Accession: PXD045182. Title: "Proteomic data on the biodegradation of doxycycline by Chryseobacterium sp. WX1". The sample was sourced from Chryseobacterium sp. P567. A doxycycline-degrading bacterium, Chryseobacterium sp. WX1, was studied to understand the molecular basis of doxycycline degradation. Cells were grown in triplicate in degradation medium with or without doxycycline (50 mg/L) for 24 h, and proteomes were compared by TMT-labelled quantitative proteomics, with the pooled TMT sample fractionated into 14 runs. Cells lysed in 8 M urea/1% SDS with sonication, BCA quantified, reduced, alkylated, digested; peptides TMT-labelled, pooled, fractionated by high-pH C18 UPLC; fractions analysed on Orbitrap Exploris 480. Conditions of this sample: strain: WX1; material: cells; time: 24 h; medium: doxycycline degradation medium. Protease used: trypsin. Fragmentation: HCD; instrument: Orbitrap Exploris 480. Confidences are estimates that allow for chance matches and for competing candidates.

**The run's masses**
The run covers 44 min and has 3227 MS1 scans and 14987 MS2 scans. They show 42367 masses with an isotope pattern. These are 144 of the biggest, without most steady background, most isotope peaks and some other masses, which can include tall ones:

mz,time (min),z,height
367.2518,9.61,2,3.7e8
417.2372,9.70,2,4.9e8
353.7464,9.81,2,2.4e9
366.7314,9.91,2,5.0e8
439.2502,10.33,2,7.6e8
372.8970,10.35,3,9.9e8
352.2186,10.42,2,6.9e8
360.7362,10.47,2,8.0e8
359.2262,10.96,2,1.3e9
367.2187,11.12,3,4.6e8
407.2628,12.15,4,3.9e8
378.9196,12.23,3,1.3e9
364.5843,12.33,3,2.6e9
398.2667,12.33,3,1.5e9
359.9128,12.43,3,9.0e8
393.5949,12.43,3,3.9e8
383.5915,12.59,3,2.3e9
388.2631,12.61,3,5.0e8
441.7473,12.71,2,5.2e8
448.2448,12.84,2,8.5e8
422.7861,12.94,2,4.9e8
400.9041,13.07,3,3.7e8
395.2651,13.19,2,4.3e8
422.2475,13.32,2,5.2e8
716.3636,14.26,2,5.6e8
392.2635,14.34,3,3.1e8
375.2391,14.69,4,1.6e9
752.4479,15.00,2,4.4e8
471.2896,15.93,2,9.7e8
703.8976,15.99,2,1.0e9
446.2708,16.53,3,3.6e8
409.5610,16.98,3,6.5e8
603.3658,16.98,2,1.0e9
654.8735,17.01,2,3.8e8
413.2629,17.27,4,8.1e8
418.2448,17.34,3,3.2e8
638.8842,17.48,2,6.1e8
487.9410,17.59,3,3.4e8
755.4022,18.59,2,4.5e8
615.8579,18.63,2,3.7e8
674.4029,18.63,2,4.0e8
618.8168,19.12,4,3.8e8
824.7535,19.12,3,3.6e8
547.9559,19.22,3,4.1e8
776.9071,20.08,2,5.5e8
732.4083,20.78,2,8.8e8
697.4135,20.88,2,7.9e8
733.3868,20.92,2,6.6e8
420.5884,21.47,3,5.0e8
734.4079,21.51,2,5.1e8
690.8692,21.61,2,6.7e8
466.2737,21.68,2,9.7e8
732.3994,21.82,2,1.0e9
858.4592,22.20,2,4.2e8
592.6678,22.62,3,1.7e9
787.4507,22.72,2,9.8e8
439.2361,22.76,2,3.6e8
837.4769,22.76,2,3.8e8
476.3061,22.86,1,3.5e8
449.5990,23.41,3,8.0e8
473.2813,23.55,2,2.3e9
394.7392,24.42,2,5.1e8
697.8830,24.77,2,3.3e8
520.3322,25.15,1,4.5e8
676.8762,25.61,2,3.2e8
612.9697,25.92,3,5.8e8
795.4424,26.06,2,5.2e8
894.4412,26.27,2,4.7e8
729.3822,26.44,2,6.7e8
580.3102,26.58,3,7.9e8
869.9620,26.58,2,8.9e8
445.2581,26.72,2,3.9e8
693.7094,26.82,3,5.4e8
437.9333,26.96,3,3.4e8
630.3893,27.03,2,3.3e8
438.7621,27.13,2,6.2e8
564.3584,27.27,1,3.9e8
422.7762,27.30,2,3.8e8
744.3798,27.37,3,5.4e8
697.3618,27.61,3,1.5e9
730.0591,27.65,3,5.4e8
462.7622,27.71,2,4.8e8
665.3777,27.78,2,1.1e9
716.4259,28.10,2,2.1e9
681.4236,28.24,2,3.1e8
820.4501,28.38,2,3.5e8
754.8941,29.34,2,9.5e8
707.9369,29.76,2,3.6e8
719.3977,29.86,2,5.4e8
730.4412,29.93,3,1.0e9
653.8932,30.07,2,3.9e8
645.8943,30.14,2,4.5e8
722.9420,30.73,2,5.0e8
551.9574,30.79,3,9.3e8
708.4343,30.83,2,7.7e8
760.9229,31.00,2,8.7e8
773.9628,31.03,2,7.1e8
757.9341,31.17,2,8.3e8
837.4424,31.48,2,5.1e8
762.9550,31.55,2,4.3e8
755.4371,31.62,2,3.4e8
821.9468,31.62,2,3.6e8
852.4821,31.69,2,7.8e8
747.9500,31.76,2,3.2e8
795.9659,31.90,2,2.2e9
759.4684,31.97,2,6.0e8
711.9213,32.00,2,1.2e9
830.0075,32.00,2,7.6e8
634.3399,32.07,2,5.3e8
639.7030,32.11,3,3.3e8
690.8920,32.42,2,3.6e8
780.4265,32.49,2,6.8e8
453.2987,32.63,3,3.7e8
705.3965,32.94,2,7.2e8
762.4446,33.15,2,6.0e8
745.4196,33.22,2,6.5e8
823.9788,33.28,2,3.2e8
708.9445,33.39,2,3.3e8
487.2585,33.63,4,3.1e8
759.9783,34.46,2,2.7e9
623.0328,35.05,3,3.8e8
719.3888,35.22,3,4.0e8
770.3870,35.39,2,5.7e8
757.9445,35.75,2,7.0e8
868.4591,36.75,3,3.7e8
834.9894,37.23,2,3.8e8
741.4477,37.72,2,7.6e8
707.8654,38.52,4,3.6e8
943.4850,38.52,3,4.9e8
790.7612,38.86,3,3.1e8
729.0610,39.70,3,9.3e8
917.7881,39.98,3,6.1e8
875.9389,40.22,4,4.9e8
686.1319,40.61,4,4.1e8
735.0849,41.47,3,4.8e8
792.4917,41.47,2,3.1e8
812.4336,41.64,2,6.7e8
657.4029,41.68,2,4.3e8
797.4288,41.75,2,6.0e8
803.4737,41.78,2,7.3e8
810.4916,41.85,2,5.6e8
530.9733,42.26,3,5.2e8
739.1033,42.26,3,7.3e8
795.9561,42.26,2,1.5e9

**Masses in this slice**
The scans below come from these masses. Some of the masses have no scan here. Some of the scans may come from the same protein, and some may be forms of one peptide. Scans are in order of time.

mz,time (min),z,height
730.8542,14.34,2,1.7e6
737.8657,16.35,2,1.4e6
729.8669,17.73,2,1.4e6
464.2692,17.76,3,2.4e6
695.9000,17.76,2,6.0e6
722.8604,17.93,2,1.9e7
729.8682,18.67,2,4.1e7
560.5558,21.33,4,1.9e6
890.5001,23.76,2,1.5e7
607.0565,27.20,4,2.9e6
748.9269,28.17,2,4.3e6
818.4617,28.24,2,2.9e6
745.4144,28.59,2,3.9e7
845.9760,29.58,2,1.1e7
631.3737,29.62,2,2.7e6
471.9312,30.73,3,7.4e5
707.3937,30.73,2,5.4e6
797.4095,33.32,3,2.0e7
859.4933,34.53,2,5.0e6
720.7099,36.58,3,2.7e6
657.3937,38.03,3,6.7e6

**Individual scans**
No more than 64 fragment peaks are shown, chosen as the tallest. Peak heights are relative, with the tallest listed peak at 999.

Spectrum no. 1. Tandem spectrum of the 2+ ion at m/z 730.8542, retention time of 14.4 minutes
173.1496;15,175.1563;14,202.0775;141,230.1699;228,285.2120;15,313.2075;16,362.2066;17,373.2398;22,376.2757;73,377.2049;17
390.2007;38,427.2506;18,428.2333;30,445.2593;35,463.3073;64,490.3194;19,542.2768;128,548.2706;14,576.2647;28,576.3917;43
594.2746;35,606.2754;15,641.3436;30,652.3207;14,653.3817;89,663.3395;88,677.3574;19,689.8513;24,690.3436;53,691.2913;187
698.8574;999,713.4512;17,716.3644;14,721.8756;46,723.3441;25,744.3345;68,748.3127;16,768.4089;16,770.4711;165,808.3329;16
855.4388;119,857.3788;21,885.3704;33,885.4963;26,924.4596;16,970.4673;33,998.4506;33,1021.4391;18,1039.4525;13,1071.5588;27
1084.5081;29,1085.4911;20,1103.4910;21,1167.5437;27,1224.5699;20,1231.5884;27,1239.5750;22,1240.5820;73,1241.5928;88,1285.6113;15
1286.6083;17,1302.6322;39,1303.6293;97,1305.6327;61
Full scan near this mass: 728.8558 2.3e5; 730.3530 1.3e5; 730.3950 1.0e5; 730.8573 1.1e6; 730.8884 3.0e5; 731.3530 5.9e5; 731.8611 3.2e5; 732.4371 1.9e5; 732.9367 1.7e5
Matches:
1. (tmt)-M(ox)NN(deam)SDYNK(tmt) 85%
2. none of these 15%
Assigned peaks:
698.8574	precursor-CH4SO++
230.1699	cleaved tag
542.2768	b3-CH4SO
855.4388	y5
653.3817	y3
376.2757	y1
744.3345	b5-CH4SO
970.4673	y6
1084.5081	y7
490.3194	y2
1021.4391	b7-CH4SO
427.2506	b2-CH4SO
377.2049	b1
768.4089	y4
808.3329	b5
606.2754	b3

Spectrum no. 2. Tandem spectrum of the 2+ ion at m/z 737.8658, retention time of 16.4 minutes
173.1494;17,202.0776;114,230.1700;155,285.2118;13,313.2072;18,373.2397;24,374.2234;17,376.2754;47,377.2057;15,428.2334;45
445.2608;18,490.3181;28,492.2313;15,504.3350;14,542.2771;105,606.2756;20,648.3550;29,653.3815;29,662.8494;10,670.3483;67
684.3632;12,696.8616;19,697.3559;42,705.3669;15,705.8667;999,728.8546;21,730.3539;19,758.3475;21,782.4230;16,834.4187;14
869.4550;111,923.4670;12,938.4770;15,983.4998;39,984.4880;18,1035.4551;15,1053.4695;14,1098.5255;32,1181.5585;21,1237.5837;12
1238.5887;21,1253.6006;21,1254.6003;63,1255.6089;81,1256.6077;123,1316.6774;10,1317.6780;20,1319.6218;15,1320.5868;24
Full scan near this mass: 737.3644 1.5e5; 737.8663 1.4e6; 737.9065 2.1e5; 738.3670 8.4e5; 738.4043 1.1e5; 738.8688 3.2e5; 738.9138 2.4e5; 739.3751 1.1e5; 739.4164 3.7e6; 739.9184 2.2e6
Matches:
1. (tmt)-M(ox)N(deam)NSEYNK(tmt) 85%
2. none of these 15%
Assigned peaks:
705.8667	precursor-CH4SO++
230.1700	cleaved tag
869.4550	y5
542.2771	b3-CH4SO
376.2754	y1
428.2334	b2-CH4SO
983.4998	y6
1098.5255	y7
653.3815	y3
490.3181	y2
728.8546	precursor-H2O++
758.3475	b5-CH4SO
606.2756	b3
782.4230	y4
377.2057	b1
1035.4551	b7-CH4SO
492.2313	b2

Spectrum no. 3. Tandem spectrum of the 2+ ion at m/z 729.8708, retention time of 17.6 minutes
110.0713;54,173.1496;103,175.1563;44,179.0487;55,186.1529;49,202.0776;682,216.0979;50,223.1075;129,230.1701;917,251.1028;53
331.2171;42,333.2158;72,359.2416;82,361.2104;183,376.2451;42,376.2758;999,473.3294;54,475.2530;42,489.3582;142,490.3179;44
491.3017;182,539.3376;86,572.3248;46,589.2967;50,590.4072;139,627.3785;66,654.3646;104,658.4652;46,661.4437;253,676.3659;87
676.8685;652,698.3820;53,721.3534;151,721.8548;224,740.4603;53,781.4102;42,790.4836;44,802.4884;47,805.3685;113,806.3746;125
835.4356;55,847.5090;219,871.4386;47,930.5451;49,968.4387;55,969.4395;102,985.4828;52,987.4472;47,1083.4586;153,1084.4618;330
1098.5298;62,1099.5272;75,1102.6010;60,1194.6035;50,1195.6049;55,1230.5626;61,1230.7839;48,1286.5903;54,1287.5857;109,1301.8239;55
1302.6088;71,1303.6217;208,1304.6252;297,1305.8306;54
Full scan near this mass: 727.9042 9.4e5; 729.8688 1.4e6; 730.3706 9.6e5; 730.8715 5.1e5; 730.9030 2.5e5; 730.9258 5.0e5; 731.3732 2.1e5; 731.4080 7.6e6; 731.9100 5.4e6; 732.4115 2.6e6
Against scan 2, the neutral mass is about 15.99 Da lighter. The peaks in common include that scan's y1 and y7. Moved by the same mass: that scan's b1 to 361.2104.
Matches:
1. (tmt)-MNNSEYN(deam)K(tmt) 99%
Assigned peaks:
376.2758	y1
230.1701	cleaved tag
721.8548	precursor-NH3++ iso1
361.2104	b1
491.3017	y2
1083.4586	b7
721.3534	precursor-NH3++
805.3685	b5
654.3646	y3
1099.5272	y7 iso1
333.2158	a1
1098.5298	y7
968.4387	b6
589.2967	b3
475.2530	b2

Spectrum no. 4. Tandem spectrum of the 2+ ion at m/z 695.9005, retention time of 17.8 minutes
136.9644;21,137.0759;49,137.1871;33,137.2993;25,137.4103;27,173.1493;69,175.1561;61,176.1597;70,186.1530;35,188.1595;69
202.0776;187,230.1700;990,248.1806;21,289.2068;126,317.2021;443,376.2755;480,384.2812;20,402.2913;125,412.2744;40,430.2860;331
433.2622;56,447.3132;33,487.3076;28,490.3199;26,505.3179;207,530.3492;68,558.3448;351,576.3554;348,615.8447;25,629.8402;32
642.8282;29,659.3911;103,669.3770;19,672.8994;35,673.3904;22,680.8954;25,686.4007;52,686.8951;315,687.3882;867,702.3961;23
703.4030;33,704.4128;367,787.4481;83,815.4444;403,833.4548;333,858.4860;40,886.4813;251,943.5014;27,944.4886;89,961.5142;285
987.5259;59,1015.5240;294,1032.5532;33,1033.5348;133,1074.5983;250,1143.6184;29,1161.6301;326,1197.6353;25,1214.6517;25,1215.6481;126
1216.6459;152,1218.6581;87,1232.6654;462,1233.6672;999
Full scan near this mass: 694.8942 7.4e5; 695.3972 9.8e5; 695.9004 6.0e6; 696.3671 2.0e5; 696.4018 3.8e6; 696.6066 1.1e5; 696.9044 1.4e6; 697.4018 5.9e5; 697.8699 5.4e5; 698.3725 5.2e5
Matches:
1. (tmt)-SLQEQAEK(tmt) 99%
Assigned peaks:
230.1700	cleaved tag
687.3882	b4
376.2755	y1
317.2021	b1
815.4444	b5
704.4128	y4
558.3448	b3
576.3554	y3
833.4548	y5
430.2860	b2
686.8951	precursor-H2O++
1015.5240	b7
961.5142	y6
886.4813	b6
1074.5983	y7
505.3179	y2
289.2068	a1
402.2913	a2
659.3911	a4
944.4886	y6-NH3
787.4481	a5
530.3492	a3
987.5259	a7
686.4007	y4-H2O
412.2744	b2-H2O
858.4860	a6
487.3076	y2-H2O
943.5014	y6-H2O
669.3770	b4-H2O

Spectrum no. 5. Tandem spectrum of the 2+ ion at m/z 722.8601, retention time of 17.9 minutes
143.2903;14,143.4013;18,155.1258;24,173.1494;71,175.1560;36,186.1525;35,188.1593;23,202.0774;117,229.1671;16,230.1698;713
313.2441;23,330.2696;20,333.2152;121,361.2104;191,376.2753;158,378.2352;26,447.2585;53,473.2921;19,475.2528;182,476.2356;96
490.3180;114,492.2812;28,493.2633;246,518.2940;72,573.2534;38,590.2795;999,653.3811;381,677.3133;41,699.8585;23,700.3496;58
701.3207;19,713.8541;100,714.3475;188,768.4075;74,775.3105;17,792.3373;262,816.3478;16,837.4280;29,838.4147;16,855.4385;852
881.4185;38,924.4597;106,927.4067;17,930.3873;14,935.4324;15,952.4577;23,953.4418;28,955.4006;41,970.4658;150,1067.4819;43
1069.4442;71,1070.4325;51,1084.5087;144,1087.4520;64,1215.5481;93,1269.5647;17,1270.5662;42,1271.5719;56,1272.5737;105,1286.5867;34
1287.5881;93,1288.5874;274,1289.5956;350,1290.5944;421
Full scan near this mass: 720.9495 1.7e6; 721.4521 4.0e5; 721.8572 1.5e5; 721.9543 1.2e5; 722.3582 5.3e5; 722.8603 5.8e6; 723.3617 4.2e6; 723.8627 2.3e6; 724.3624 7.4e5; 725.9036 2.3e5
Against scan 1, the neutral mass is about 15.99 Da lighter. Shared peaks include scan 1's y1, y2, y3, y4, y5, y6 and y7. Moved by the same mass: that scan's b1 to 361.2104, b3 to 590.2795, b5 to 792.3373.
Matches:
1. (tmt)-MNN(deam)SDYNK(tmt) 99%
Assigned peaks:
590.2795	b3
855.4385	y5
230.1698	cleaved tag
653.3811	y3
792.3373	b5
361.2104	b1
714.3475	precursor-NH3++
475.2528	b2
376.2753	y1
970.4658	y6
1084.5087	y7
333.2152	a1
490.3180	y2
713.8541	precursor-H2O++
768.4075	y4
1069.4442	b7
447.2585	a2
1067.4819	y7-NH3
955.4006	b6
677.3133	b4
573.2534	b3-NH3
837.4280	y5-H2O
953.4418	y6-NH3
952.4577	y6-H2O
473.2921	y2-NH3
927.4067	a6
775.3105	b5-NH3
838.4147	y5-NH3

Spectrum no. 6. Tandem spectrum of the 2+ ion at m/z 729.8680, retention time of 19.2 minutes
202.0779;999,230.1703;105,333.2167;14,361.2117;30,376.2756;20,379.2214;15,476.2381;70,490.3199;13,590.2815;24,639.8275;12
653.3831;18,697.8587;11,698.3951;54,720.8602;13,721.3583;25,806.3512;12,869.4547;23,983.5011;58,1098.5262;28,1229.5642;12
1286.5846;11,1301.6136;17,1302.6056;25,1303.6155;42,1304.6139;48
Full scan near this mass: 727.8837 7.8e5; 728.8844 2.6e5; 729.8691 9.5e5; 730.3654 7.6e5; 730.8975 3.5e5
Same precursor as scan 3, but 2 min later. A modification may sit on another residue here, which would move the fragments between the two sites. Recurring here: scan 3's b1, y1 and y7.
Matches:
1. (tmt)-MN(deam)NSEYNK(tmt) 99%
Assigned peaks:
230.1703	cleaved tag
476.2381	b2
983.5011	y6
361.2117	b1
1098.5262	y7
721.3583	precursor-NH3++
590.2815	b3
869.4547	y5
376.2756	y1
653.3831	y3
333.2167	a1
490.3199	y2
720.8602	precursor-H2O++
806.3512	b5

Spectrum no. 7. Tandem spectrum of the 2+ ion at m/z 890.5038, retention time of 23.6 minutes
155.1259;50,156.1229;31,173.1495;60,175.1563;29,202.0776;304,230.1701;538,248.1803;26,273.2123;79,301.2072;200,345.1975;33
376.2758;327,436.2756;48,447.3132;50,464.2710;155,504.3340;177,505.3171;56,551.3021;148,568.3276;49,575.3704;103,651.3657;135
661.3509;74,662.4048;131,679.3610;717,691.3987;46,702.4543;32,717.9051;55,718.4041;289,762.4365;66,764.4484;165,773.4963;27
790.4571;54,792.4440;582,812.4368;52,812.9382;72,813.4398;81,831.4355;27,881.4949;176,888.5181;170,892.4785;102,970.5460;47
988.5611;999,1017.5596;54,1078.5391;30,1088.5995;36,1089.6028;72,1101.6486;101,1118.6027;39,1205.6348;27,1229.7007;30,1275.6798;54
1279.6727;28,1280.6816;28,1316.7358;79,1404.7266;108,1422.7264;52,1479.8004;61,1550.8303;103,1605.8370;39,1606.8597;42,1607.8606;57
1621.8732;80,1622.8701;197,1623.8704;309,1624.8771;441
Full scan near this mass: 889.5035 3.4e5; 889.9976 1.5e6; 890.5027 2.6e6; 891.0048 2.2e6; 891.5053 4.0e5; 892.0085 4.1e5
Matches:
1. (tmt)-DK(tmt)ADEAWEK(tmt) isolated at M+1 90%
Assigned peaks:
230.1701	cleaved tag
376.2758	y1
718.4041	y8++ iso1
881.4949	precursor-NH3++
888.5181	b4
1089.6028	b6 iso1
762.4365	y4
505.3171	y2
717.9051	y8++
1017.5596	b5
691.3987	y3
1088.5995	b6
345.1975	b1
702.4543	b2
773.4963	b3

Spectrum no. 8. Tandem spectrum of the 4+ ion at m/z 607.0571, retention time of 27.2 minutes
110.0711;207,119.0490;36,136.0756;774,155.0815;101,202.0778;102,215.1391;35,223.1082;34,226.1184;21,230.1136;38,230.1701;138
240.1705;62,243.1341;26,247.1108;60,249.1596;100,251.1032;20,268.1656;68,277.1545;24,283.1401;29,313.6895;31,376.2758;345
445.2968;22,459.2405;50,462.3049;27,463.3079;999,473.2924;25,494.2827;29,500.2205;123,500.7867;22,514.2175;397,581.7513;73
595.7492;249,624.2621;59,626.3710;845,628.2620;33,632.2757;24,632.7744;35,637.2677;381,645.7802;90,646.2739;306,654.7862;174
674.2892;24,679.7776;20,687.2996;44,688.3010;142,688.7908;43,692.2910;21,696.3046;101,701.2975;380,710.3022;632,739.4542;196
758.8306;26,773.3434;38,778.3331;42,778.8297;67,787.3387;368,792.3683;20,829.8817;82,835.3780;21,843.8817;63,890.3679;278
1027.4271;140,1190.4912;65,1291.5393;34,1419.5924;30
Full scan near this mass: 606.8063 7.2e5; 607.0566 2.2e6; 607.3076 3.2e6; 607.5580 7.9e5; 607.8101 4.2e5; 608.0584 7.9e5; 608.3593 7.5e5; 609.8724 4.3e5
Matches:
1. (tmt)-NDNDSDHYTQPGLLYSK(tmt) 99%
Assigned peaks:
463.3079	y2
626.3710	y3
136.0756	imm(Y)
710.3022	b10++
514.2175	b7++
637.2677	b9-H2O++
701.2975	b10-H2O++
787.3387	b12++
376.2758	y1
646.2739	b9++
890.3679	b6
595.7492	b8++
110.0711	imm(H)
739.4542	y4
1027.4271	b7
230.1701	cleaved tag
155.0815	int PG
249.1596	int LY-CO
268.1656	int PGL
778.8297	b12-NH3++
1190.4912	b8
843.8817	b13++
459.2405	b2
778.3331	b12-H2O++
230.1136	int TQ
1291.5393	b9
223.1082	int YS-CO
313.6895	y3++
1419.5924	b10
283.1401	int QPG
758.8306	b11++
277.1545	int LY
445.2968	y2-H2O
226.1184	int QP
251.1032	int YS

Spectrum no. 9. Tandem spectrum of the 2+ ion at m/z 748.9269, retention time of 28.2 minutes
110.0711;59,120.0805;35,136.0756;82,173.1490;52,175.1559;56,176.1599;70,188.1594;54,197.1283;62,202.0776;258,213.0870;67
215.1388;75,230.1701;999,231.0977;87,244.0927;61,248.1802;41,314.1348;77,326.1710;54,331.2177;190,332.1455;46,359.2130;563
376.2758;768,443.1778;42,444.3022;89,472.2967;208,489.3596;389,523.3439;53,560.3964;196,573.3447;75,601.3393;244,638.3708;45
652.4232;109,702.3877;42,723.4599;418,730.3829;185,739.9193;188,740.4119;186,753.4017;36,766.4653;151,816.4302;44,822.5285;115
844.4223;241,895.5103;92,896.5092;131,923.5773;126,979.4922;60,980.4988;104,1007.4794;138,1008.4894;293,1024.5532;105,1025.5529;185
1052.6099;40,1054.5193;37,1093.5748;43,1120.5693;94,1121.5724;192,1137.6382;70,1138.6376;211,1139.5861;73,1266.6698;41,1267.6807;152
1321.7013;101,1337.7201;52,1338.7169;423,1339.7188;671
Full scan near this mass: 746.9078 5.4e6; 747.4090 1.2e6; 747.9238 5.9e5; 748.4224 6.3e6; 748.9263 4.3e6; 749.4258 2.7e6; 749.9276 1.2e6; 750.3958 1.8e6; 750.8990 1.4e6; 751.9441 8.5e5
Matches:
1. (tmt)-EIEENYLK(tmt) isolated at M+1 99%
Assigned peaks:
230.1701	cleaved tag
376.2758	y1
359.2130	b1
489.3596	y2
1008.4894	b6 iso1
601.3393	b3
844.4223	b5
1138.6376	y7 iso1
472.2967	b2
1121.5724	b7 iso1
331.2177	a1
730.3829	b4
1025.5529	y6 iso1
766.4653	y4
1007.4794	b6
896.5092	y5 iso1
652.4232	y3
1024.5532	y6
980.4988	a6 iso1
1120.5693	b7
895.5103	y5
444.3022	a2
136.0756	imm(Y)
573.3447	a3
1137.6382	y7
979.4922	a6
816.4302	a5
702.3877	a4

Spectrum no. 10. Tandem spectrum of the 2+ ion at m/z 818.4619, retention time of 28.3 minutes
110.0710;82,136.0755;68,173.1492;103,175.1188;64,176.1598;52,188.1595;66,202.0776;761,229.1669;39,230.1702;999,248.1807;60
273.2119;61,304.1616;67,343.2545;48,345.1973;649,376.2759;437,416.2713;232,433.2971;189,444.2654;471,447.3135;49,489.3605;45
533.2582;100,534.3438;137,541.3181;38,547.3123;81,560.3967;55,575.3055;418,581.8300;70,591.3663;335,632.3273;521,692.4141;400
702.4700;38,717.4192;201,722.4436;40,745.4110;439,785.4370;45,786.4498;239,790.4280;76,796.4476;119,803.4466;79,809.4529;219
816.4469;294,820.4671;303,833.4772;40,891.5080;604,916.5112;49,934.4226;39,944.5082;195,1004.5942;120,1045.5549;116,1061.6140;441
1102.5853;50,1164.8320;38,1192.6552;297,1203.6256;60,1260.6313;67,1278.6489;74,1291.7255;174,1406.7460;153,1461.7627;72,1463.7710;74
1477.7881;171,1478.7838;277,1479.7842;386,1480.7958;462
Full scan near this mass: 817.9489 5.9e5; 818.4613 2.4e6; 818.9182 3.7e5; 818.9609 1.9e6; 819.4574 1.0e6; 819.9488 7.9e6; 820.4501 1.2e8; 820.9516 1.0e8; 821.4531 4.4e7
Matches:
1. (tmt)-DVMGIAQTGTGK(tmt) 99%
Assigned peaks:
230.1702	cleaved tag
345.1973	b1
891.5080	y7
632.3273	b4
444.2654	b2
1061.6140	y9
745.4110	b5
376.2759	y1
575.3055	b3
692.4141	y5
591.3663	y4
820.4671	y6
1192.6552	y10
816.4469	b6
416.2713	a2
809.4529	precursor-H2O++
717.4192	a5
944.5082	b7
433.2971	y2
1291.7255	y11
534.3438	y3
1004.5942	y8
1045.5549	b8
547.3123	a3
803.4466	y6-NH3
1203.6256	b10
1102.5853	b9
916.5112	a7

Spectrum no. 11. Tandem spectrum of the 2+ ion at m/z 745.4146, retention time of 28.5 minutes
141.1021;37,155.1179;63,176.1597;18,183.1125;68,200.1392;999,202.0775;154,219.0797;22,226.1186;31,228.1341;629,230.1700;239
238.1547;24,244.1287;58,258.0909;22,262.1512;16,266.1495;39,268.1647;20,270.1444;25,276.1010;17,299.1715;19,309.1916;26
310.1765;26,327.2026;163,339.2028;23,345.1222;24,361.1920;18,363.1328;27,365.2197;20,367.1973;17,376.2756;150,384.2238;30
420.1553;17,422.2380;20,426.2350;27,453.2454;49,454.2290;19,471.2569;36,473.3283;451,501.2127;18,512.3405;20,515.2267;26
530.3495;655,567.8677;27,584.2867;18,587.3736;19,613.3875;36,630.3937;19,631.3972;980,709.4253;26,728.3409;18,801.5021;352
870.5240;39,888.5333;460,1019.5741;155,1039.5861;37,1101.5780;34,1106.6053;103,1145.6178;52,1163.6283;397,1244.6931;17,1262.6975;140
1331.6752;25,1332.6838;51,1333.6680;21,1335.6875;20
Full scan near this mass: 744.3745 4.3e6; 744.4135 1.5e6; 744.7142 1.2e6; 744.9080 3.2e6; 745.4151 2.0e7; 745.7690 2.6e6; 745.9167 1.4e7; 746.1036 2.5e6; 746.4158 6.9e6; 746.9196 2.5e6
Matches:
1. NIVGSMSGITGPK(tmt) 99%
Assigned peaks:
200.1392	a2
631.3972	y4
530.3495	y3
228.1341	b2
888.5333	y7
473.3283	y2
1163.6283	y10
801.5021	y6
230.1700	cleaved tag
327.2026	b3
1019.5741	y8
376.2756	y1
1262.6975	y11
1106.6053	y9
244.1287	int VGS
1145.6178	y10-H2O
453.2454	b5-H2O
870.5240	y7-H2O
613.3875	y4-H2O
471.2569	b5
226.1186	int VGS-H2O
384.2238	b4
363.1328	int GSMS
310.1765	b3-NH3
309.1916	b3-H2O
258.0909	int GSM-H2O
219.0797	int SM
512.3405	y3-H2O
454.2290	b5-NH3
728.3409	b8-H2O
584.2867	b6-H2O
1244.6931	y11-H2O
276.1010	int GSM
367.1973	b4-NH3

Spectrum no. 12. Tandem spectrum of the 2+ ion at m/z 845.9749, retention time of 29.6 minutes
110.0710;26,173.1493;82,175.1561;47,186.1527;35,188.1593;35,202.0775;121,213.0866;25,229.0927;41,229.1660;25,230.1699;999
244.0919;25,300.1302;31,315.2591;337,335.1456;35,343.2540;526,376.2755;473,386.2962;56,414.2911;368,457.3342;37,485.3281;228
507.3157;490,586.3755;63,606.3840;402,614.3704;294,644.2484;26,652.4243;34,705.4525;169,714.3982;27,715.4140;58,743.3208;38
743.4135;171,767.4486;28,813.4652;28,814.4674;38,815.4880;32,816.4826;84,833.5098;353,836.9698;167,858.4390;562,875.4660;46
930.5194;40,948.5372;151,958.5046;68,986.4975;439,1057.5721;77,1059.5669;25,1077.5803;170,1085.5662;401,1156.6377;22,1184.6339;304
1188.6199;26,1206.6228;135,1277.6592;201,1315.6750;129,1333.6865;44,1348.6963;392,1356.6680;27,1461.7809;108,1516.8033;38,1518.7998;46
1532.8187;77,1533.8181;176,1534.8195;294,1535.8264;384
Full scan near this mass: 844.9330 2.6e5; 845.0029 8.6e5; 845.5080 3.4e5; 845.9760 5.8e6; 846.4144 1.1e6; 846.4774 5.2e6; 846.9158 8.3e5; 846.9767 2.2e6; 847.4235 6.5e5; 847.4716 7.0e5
Matches:
1. (tmt)-IAAEEDQVVMK(tmt) 99%
Assigned peaks:
230.1699	cleaved tag
858.4390	b6
343.2540	b1
507.3157	y2
376.2755	y1
986.4975	b7
606.3840	y3
1085.5662	b8
1348.6963	y10
414.2911	b2
833.5098	y5
315.2591	a1
1184.6339	b9
614.3704	b4
485.3281	b3
1277.6592	y9
743.4135	b5
1077.5803	y7
705.4525	y4
836.9698	precursor-H2O++
948.5372	y6
1206.6228	y8
1315.6750	b10
816.4826	y5-NH3
1057.5721	a8
958.5046	a7
586.3755	a4
715.4140	a5
386.2962	a2
930.5194	y6-H2O
457.3342	a3
1188.6199	y8-H2O
244.0919	int DQ
1059.5669	y7-H2O
1156.6377	a9

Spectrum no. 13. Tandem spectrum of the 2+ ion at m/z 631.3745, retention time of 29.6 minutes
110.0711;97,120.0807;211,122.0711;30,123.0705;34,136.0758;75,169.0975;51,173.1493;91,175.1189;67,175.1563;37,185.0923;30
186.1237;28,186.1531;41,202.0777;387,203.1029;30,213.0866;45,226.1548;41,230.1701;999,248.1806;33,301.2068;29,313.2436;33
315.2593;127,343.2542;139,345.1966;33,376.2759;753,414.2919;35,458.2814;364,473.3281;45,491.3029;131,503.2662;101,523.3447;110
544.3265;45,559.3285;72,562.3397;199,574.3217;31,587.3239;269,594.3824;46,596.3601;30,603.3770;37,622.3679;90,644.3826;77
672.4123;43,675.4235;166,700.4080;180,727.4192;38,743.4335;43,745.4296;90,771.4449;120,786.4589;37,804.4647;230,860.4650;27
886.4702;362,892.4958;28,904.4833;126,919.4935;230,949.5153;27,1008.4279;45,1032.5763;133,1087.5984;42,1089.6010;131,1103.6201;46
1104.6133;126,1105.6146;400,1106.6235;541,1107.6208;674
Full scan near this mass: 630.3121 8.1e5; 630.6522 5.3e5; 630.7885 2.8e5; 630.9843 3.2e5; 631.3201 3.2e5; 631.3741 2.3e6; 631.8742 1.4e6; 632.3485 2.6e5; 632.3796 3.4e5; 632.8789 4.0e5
Matches:
1. (tmt)-IDELADK(tmt) 90%
Assigned peaks:
230.1701	cleaved tag
376.2759	y1
458.2814	b2
886.4702	b6
587.3239	b3
804.4647	y5
919.4935	y6
562.3397	y3
700.4080	b4
675.4235	y4
343.2542	b1
491.3029	y2
315.2593	a1
771.4449	b5
622.3679	precursor-H2O++
559.3285	a3
544.3265	y3-H2O
672.4123	a4
786.4589	y5-H2O

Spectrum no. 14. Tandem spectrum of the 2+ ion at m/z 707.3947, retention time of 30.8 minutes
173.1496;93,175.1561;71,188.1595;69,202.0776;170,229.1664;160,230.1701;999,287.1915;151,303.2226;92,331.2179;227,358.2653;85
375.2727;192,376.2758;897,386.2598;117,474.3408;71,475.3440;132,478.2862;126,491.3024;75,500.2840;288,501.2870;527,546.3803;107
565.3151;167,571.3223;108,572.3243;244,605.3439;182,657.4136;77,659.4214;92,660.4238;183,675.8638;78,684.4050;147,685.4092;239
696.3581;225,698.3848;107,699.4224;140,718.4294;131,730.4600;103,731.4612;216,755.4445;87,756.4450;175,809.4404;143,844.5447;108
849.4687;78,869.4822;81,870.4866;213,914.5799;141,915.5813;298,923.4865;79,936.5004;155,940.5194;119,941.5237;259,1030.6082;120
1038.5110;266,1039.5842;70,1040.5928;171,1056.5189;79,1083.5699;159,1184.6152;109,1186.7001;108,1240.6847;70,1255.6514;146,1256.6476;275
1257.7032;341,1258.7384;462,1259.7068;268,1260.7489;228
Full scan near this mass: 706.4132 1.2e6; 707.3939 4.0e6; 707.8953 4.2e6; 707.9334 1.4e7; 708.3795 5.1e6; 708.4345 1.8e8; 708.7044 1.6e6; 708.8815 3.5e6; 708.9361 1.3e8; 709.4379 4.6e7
Matches:
1. (tmt)-TFSMINDK(tmt) 99%
Assigned peaks:
230.1701	cleaved tag
376.2758	y1
1038.5110	b7
331.2179	b1
696.3581	b4
605.3439	y3
565.3151	b3
1083.5699	y7
936.5004	y6
809.4404	b5
718.4294	y4
478.2862	b2
698.3848	precursor-H2O++
303.2226	a1
358.2653	y1-H2O
923.4865	b6
849.4687	y5
491.3024	y2

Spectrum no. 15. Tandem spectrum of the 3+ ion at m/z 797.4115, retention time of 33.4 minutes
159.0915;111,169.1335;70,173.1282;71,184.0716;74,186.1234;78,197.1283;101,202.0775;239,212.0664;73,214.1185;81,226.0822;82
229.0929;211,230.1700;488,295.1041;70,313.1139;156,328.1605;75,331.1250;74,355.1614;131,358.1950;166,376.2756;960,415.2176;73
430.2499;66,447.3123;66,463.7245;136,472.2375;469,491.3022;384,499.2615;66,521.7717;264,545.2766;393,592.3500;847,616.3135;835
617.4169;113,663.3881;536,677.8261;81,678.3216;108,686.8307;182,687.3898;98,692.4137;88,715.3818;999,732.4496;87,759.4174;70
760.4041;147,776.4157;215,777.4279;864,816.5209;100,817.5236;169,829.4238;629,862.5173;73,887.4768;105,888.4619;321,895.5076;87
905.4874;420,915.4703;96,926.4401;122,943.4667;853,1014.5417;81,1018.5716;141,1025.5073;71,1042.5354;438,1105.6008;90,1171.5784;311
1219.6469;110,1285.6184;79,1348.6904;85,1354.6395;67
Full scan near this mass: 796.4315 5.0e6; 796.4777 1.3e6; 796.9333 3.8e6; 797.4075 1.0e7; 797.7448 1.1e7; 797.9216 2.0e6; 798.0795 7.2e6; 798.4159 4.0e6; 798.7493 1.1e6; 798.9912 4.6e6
Matches:
1. (tmt)-AEN(deam)AVNNVENSLQNATDK(tmt) 99%
Assigned peaks:
715.3818	b5
376.2756	y1
777.4279	y5
943.4667	b7
592.3500	y3
616.3135	b4
829.4238	b6
663.3881	y4
230.1700	cleaved tag
1042.5354	b8
905.4874	y6
545.2766	b3
491.3022	y2
888.4619	y6-NH3
1171.5784	b9
229.0929	int NN
313.1139	int ENS-H2O
760.4041	y5-NH3
1018.5716	y7
926.4401	b7-NH3
1219.6469	y9
887.4768	y6-H2O
687.3898	a5
915.4703	a7
1105.6008	y8
1348.6904	y10
214.1185	int VN
1014.5417	a8
1285.6184	b10
186.1234	int VN-CO
328.1605	int VNN
331.1250	int ENS
1025.5073	b8-NH3
759.4174	y5-H2O
1354.6395	b11-H2O
430.2499	b2

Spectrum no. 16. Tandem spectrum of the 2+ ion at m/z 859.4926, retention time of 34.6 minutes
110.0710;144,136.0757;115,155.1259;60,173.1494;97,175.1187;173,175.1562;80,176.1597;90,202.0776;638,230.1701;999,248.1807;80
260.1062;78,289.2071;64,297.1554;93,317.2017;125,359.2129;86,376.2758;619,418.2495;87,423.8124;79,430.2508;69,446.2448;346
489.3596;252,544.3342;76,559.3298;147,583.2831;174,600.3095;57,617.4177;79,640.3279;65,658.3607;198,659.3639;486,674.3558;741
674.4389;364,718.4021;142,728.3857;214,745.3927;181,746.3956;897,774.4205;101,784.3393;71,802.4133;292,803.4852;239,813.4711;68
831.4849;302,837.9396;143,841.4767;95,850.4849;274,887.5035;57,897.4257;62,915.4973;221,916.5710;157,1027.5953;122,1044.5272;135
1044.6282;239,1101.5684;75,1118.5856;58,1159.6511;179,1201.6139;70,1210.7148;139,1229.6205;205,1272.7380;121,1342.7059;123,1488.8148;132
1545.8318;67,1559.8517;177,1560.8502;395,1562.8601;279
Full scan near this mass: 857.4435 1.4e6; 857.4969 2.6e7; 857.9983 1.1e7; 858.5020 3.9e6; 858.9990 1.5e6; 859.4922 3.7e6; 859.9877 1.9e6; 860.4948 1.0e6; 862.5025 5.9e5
Matches:
1. (tmt)-SELDQLEGQLK(tmt) 99%
Assigned peaks:
230.1701	cleaved tag
674.3558	b4
376.2758	y1
674.4389	y4
446.2448	b2
802.4133	b5
850.4849	precursor-H2O++
489.3596	y2
1044.6282	y7
803.4852	y5
915.4973	b6
1229.6205	b9
1159.6511	y8
916.5710	y6
559.3298	b3
317.2017	b1
1342.7059	b10
1027.5953	y7-NH3
1272.7380	y9
774.4205	a5
418.2495	a2
617.4177	y3
1101.5684	b8
289.2071	a1
887.5035	a6

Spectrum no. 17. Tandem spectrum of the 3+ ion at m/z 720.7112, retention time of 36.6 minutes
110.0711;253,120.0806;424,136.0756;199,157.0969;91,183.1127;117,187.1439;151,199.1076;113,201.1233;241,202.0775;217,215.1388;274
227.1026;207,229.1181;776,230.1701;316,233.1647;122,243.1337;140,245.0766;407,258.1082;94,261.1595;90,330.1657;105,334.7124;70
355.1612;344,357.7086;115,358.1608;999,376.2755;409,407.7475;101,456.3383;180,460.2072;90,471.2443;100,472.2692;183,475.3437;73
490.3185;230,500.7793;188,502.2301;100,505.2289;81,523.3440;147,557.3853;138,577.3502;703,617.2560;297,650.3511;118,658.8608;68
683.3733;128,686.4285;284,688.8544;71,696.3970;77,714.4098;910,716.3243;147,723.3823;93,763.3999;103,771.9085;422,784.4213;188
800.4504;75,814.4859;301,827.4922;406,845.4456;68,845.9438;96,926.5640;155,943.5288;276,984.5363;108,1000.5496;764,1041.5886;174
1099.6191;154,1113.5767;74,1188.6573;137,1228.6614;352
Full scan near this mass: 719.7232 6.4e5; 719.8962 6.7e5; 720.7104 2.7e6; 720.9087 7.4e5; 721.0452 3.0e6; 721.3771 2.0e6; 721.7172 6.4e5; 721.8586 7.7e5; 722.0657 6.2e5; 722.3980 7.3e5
Matches:
1. IDELFPEQFDVIHSNK(tmt) 99%
Assigned peaks:
358.1608	b3
714.4098	y4
229.1181	b2
577.3502	y3
120.0806	imm(F)
771.9085	y11++
376.2755	y1
245.0766	int DE
827.4922	y5
355.1612	int PEQ
230.1701	cleaved tag
617.2560	int PEQFD
215.1388	int EL-CO
110.0711	imm(H)
201.1233	a2
490.3185	y2
227.1026	int PE
1041.5886	y7
926.5640	y6
716.3243	int PEQFDV
243.1337	int EL
1188.6573	y8
233.1647	int LF-CO
650.3511	y9-NH3++
357.7086	y4++
199.1076	int PE-CO
330.1657	a3
763.3999	y11-NH3++
502.2301	int FPEQ
471.2443	b4
845.9438	y12++ iso1
258.1082	int EQ
723.3823	y10++
261.1595	int LF
505.2289	int DELF
696.3970	y4-H2O
845.4456	y12++
658.8608	y9++

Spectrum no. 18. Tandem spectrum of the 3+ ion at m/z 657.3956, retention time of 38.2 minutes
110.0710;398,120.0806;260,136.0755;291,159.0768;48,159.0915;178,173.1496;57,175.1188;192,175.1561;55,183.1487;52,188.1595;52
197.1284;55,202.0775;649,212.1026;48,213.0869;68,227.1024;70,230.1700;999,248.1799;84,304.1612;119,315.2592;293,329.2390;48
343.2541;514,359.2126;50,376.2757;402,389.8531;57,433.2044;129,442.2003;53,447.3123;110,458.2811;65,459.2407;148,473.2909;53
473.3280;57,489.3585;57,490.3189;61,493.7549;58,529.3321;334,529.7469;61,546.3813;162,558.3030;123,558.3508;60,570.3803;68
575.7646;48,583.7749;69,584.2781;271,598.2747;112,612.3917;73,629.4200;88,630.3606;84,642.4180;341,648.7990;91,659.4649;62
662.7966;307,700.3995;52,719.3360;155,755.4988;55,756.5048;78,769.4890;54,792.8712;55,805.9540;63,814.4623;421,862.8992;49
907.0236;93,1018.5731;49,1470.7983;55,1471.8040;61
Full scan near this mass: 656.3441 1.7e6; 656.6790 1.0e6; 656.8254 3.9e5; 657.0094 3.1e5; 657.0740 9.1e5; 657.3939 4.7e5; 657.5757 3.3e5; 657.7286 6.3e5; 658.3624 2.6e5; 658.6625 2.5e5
Matches:
1. (tmt)-IPTALNIIK(tmt)DEER 99%
Assigned peaks:
230.1700	cleaved tag
343.2541	b1
814.4623	y12++
315.2592	a1
175.1188	y1
433.2044	y3
304.1612	y2
612.3917	b4
805.9540	y12-NH3++
769.4890	b10++
1018.5731	y6

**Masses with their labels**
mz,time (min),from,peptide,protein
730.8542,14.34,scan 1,(tmt)-M(ox)NN(deam)SDYNK(tmt),a variant or close relative of YtxH domain-containing protein (A0A411DTF5)
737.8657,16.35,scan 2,(tmt)-M(ox)N(deam)NSEYNK(tmt),YtxH domain-containing protein (A0A411DTF5)
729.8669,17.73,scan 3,(tmt)-MNNSEYN(deam)K(tmt),YtxH domain-containing protein (A0A411DTF5)
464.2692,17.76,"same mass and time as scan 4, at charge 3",(tmt)-SLQEQAEK(tmt),SMC family ATPase (A0A411DPD4)
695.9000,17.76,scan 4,(tmt)-SLQEQAEK(tmt),SMC family ATPase (A0A411DPD4)
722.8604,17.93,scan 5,(tmt)-MNN(deam)SDYNK(tmt),a variant or close relative of YtxH domain-containing protein (A0A411DTF5)
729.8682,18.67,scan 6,(tmt)-MN(deam)NSEYNK(tmt),YtxH domain-containing protein (A0A411DTF5)
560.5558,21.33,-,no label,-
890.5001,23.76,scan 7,(tmt)-DK(tmt)ADEAWEK(tmt) isolated at M+1,YtxH domain-containing protein (A0A411DTF5)
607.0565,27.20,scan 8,(tmt)-NDNDSDHYTQPGLLYSK(tmt),Catalase (A0A411DP06)
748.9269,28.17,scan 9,(tmt)-EIEENYLK(tmt) isolated at M+1,SMC family ATPase (A0A411DPD4)
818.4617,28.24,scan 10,(tmt)-DVMGIAQTGTGK(tmt),DEAD/DEAH box helicase (A0A411DM06)
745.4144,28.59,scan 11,NIVGSMSGITGPK(tmt),Catalase (A0A411DP06)
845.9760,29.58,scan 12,(tmt)-IAAEEDQVVMK(tmt),DEAD/DEAH box helicase (A0A411DM06)
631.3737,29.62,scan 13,(tmt)-IDELADK(tmt),YtxH domain-containing protein (A0A411DTF5)
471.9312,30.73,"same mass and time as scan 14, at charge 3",(tmt)-TFSMINDK(tmt),Catalase (A0A411DP06)
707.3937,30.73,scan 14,(tmt)-TFSMINDK(tmt),Catalase (A0A411DP06)
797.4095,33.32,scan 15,(tmt)-AEN(deam)AVNNVENSLQNATDK(tmt),YtxH domain-containing protein (A0A411DTF5)
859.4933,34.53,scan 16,(tmt)-SELDQLEGQLK(tmt),SMC family ATPase (A0A411DPD4)
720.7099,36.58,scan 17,IDELFPEQFDVIHSNK(tmt),DEAD/DEAH box helicase (A0A411DM06)
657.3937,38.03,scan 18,(tmt)-IPTALNIIK(tmt)DEER,SMC family ATPase (A0A411DPD4)

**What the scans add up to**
- Scans 1, 2, 3, 5, 6, 7, 13 and 15: 5 peptides of YtxH domain-containing protein (EU348_21415, A0A411DTF5, Chryseobacterium indologenes) or of its close relatives.
- Scans 4, 9, 16 and 18: 4 peptides of SMC family ATPase (EU348_13925, A0A411DPD4, Chryseobacterium indologenes). These scans cover residues 191-201, 425-432, 685-692 and 992-1004 of its 1011 residues.
- Scans 8, 11 and 14: 3 peptides of Catalase (EU348_13065, A0A411DP06, Chryseobacterium indologenes). These scans cover residues 198-205, 414-430 and 443-455 of its 495 residues.
- Scans 10, 12 and 17: 3 peptides of DEAD/DEAH box helicase (EU348_09465, A0A411DM06, Chryseobacterium indologenes). These scans cover residues 43-54, 265-280 and 385-395 of its 450 residues.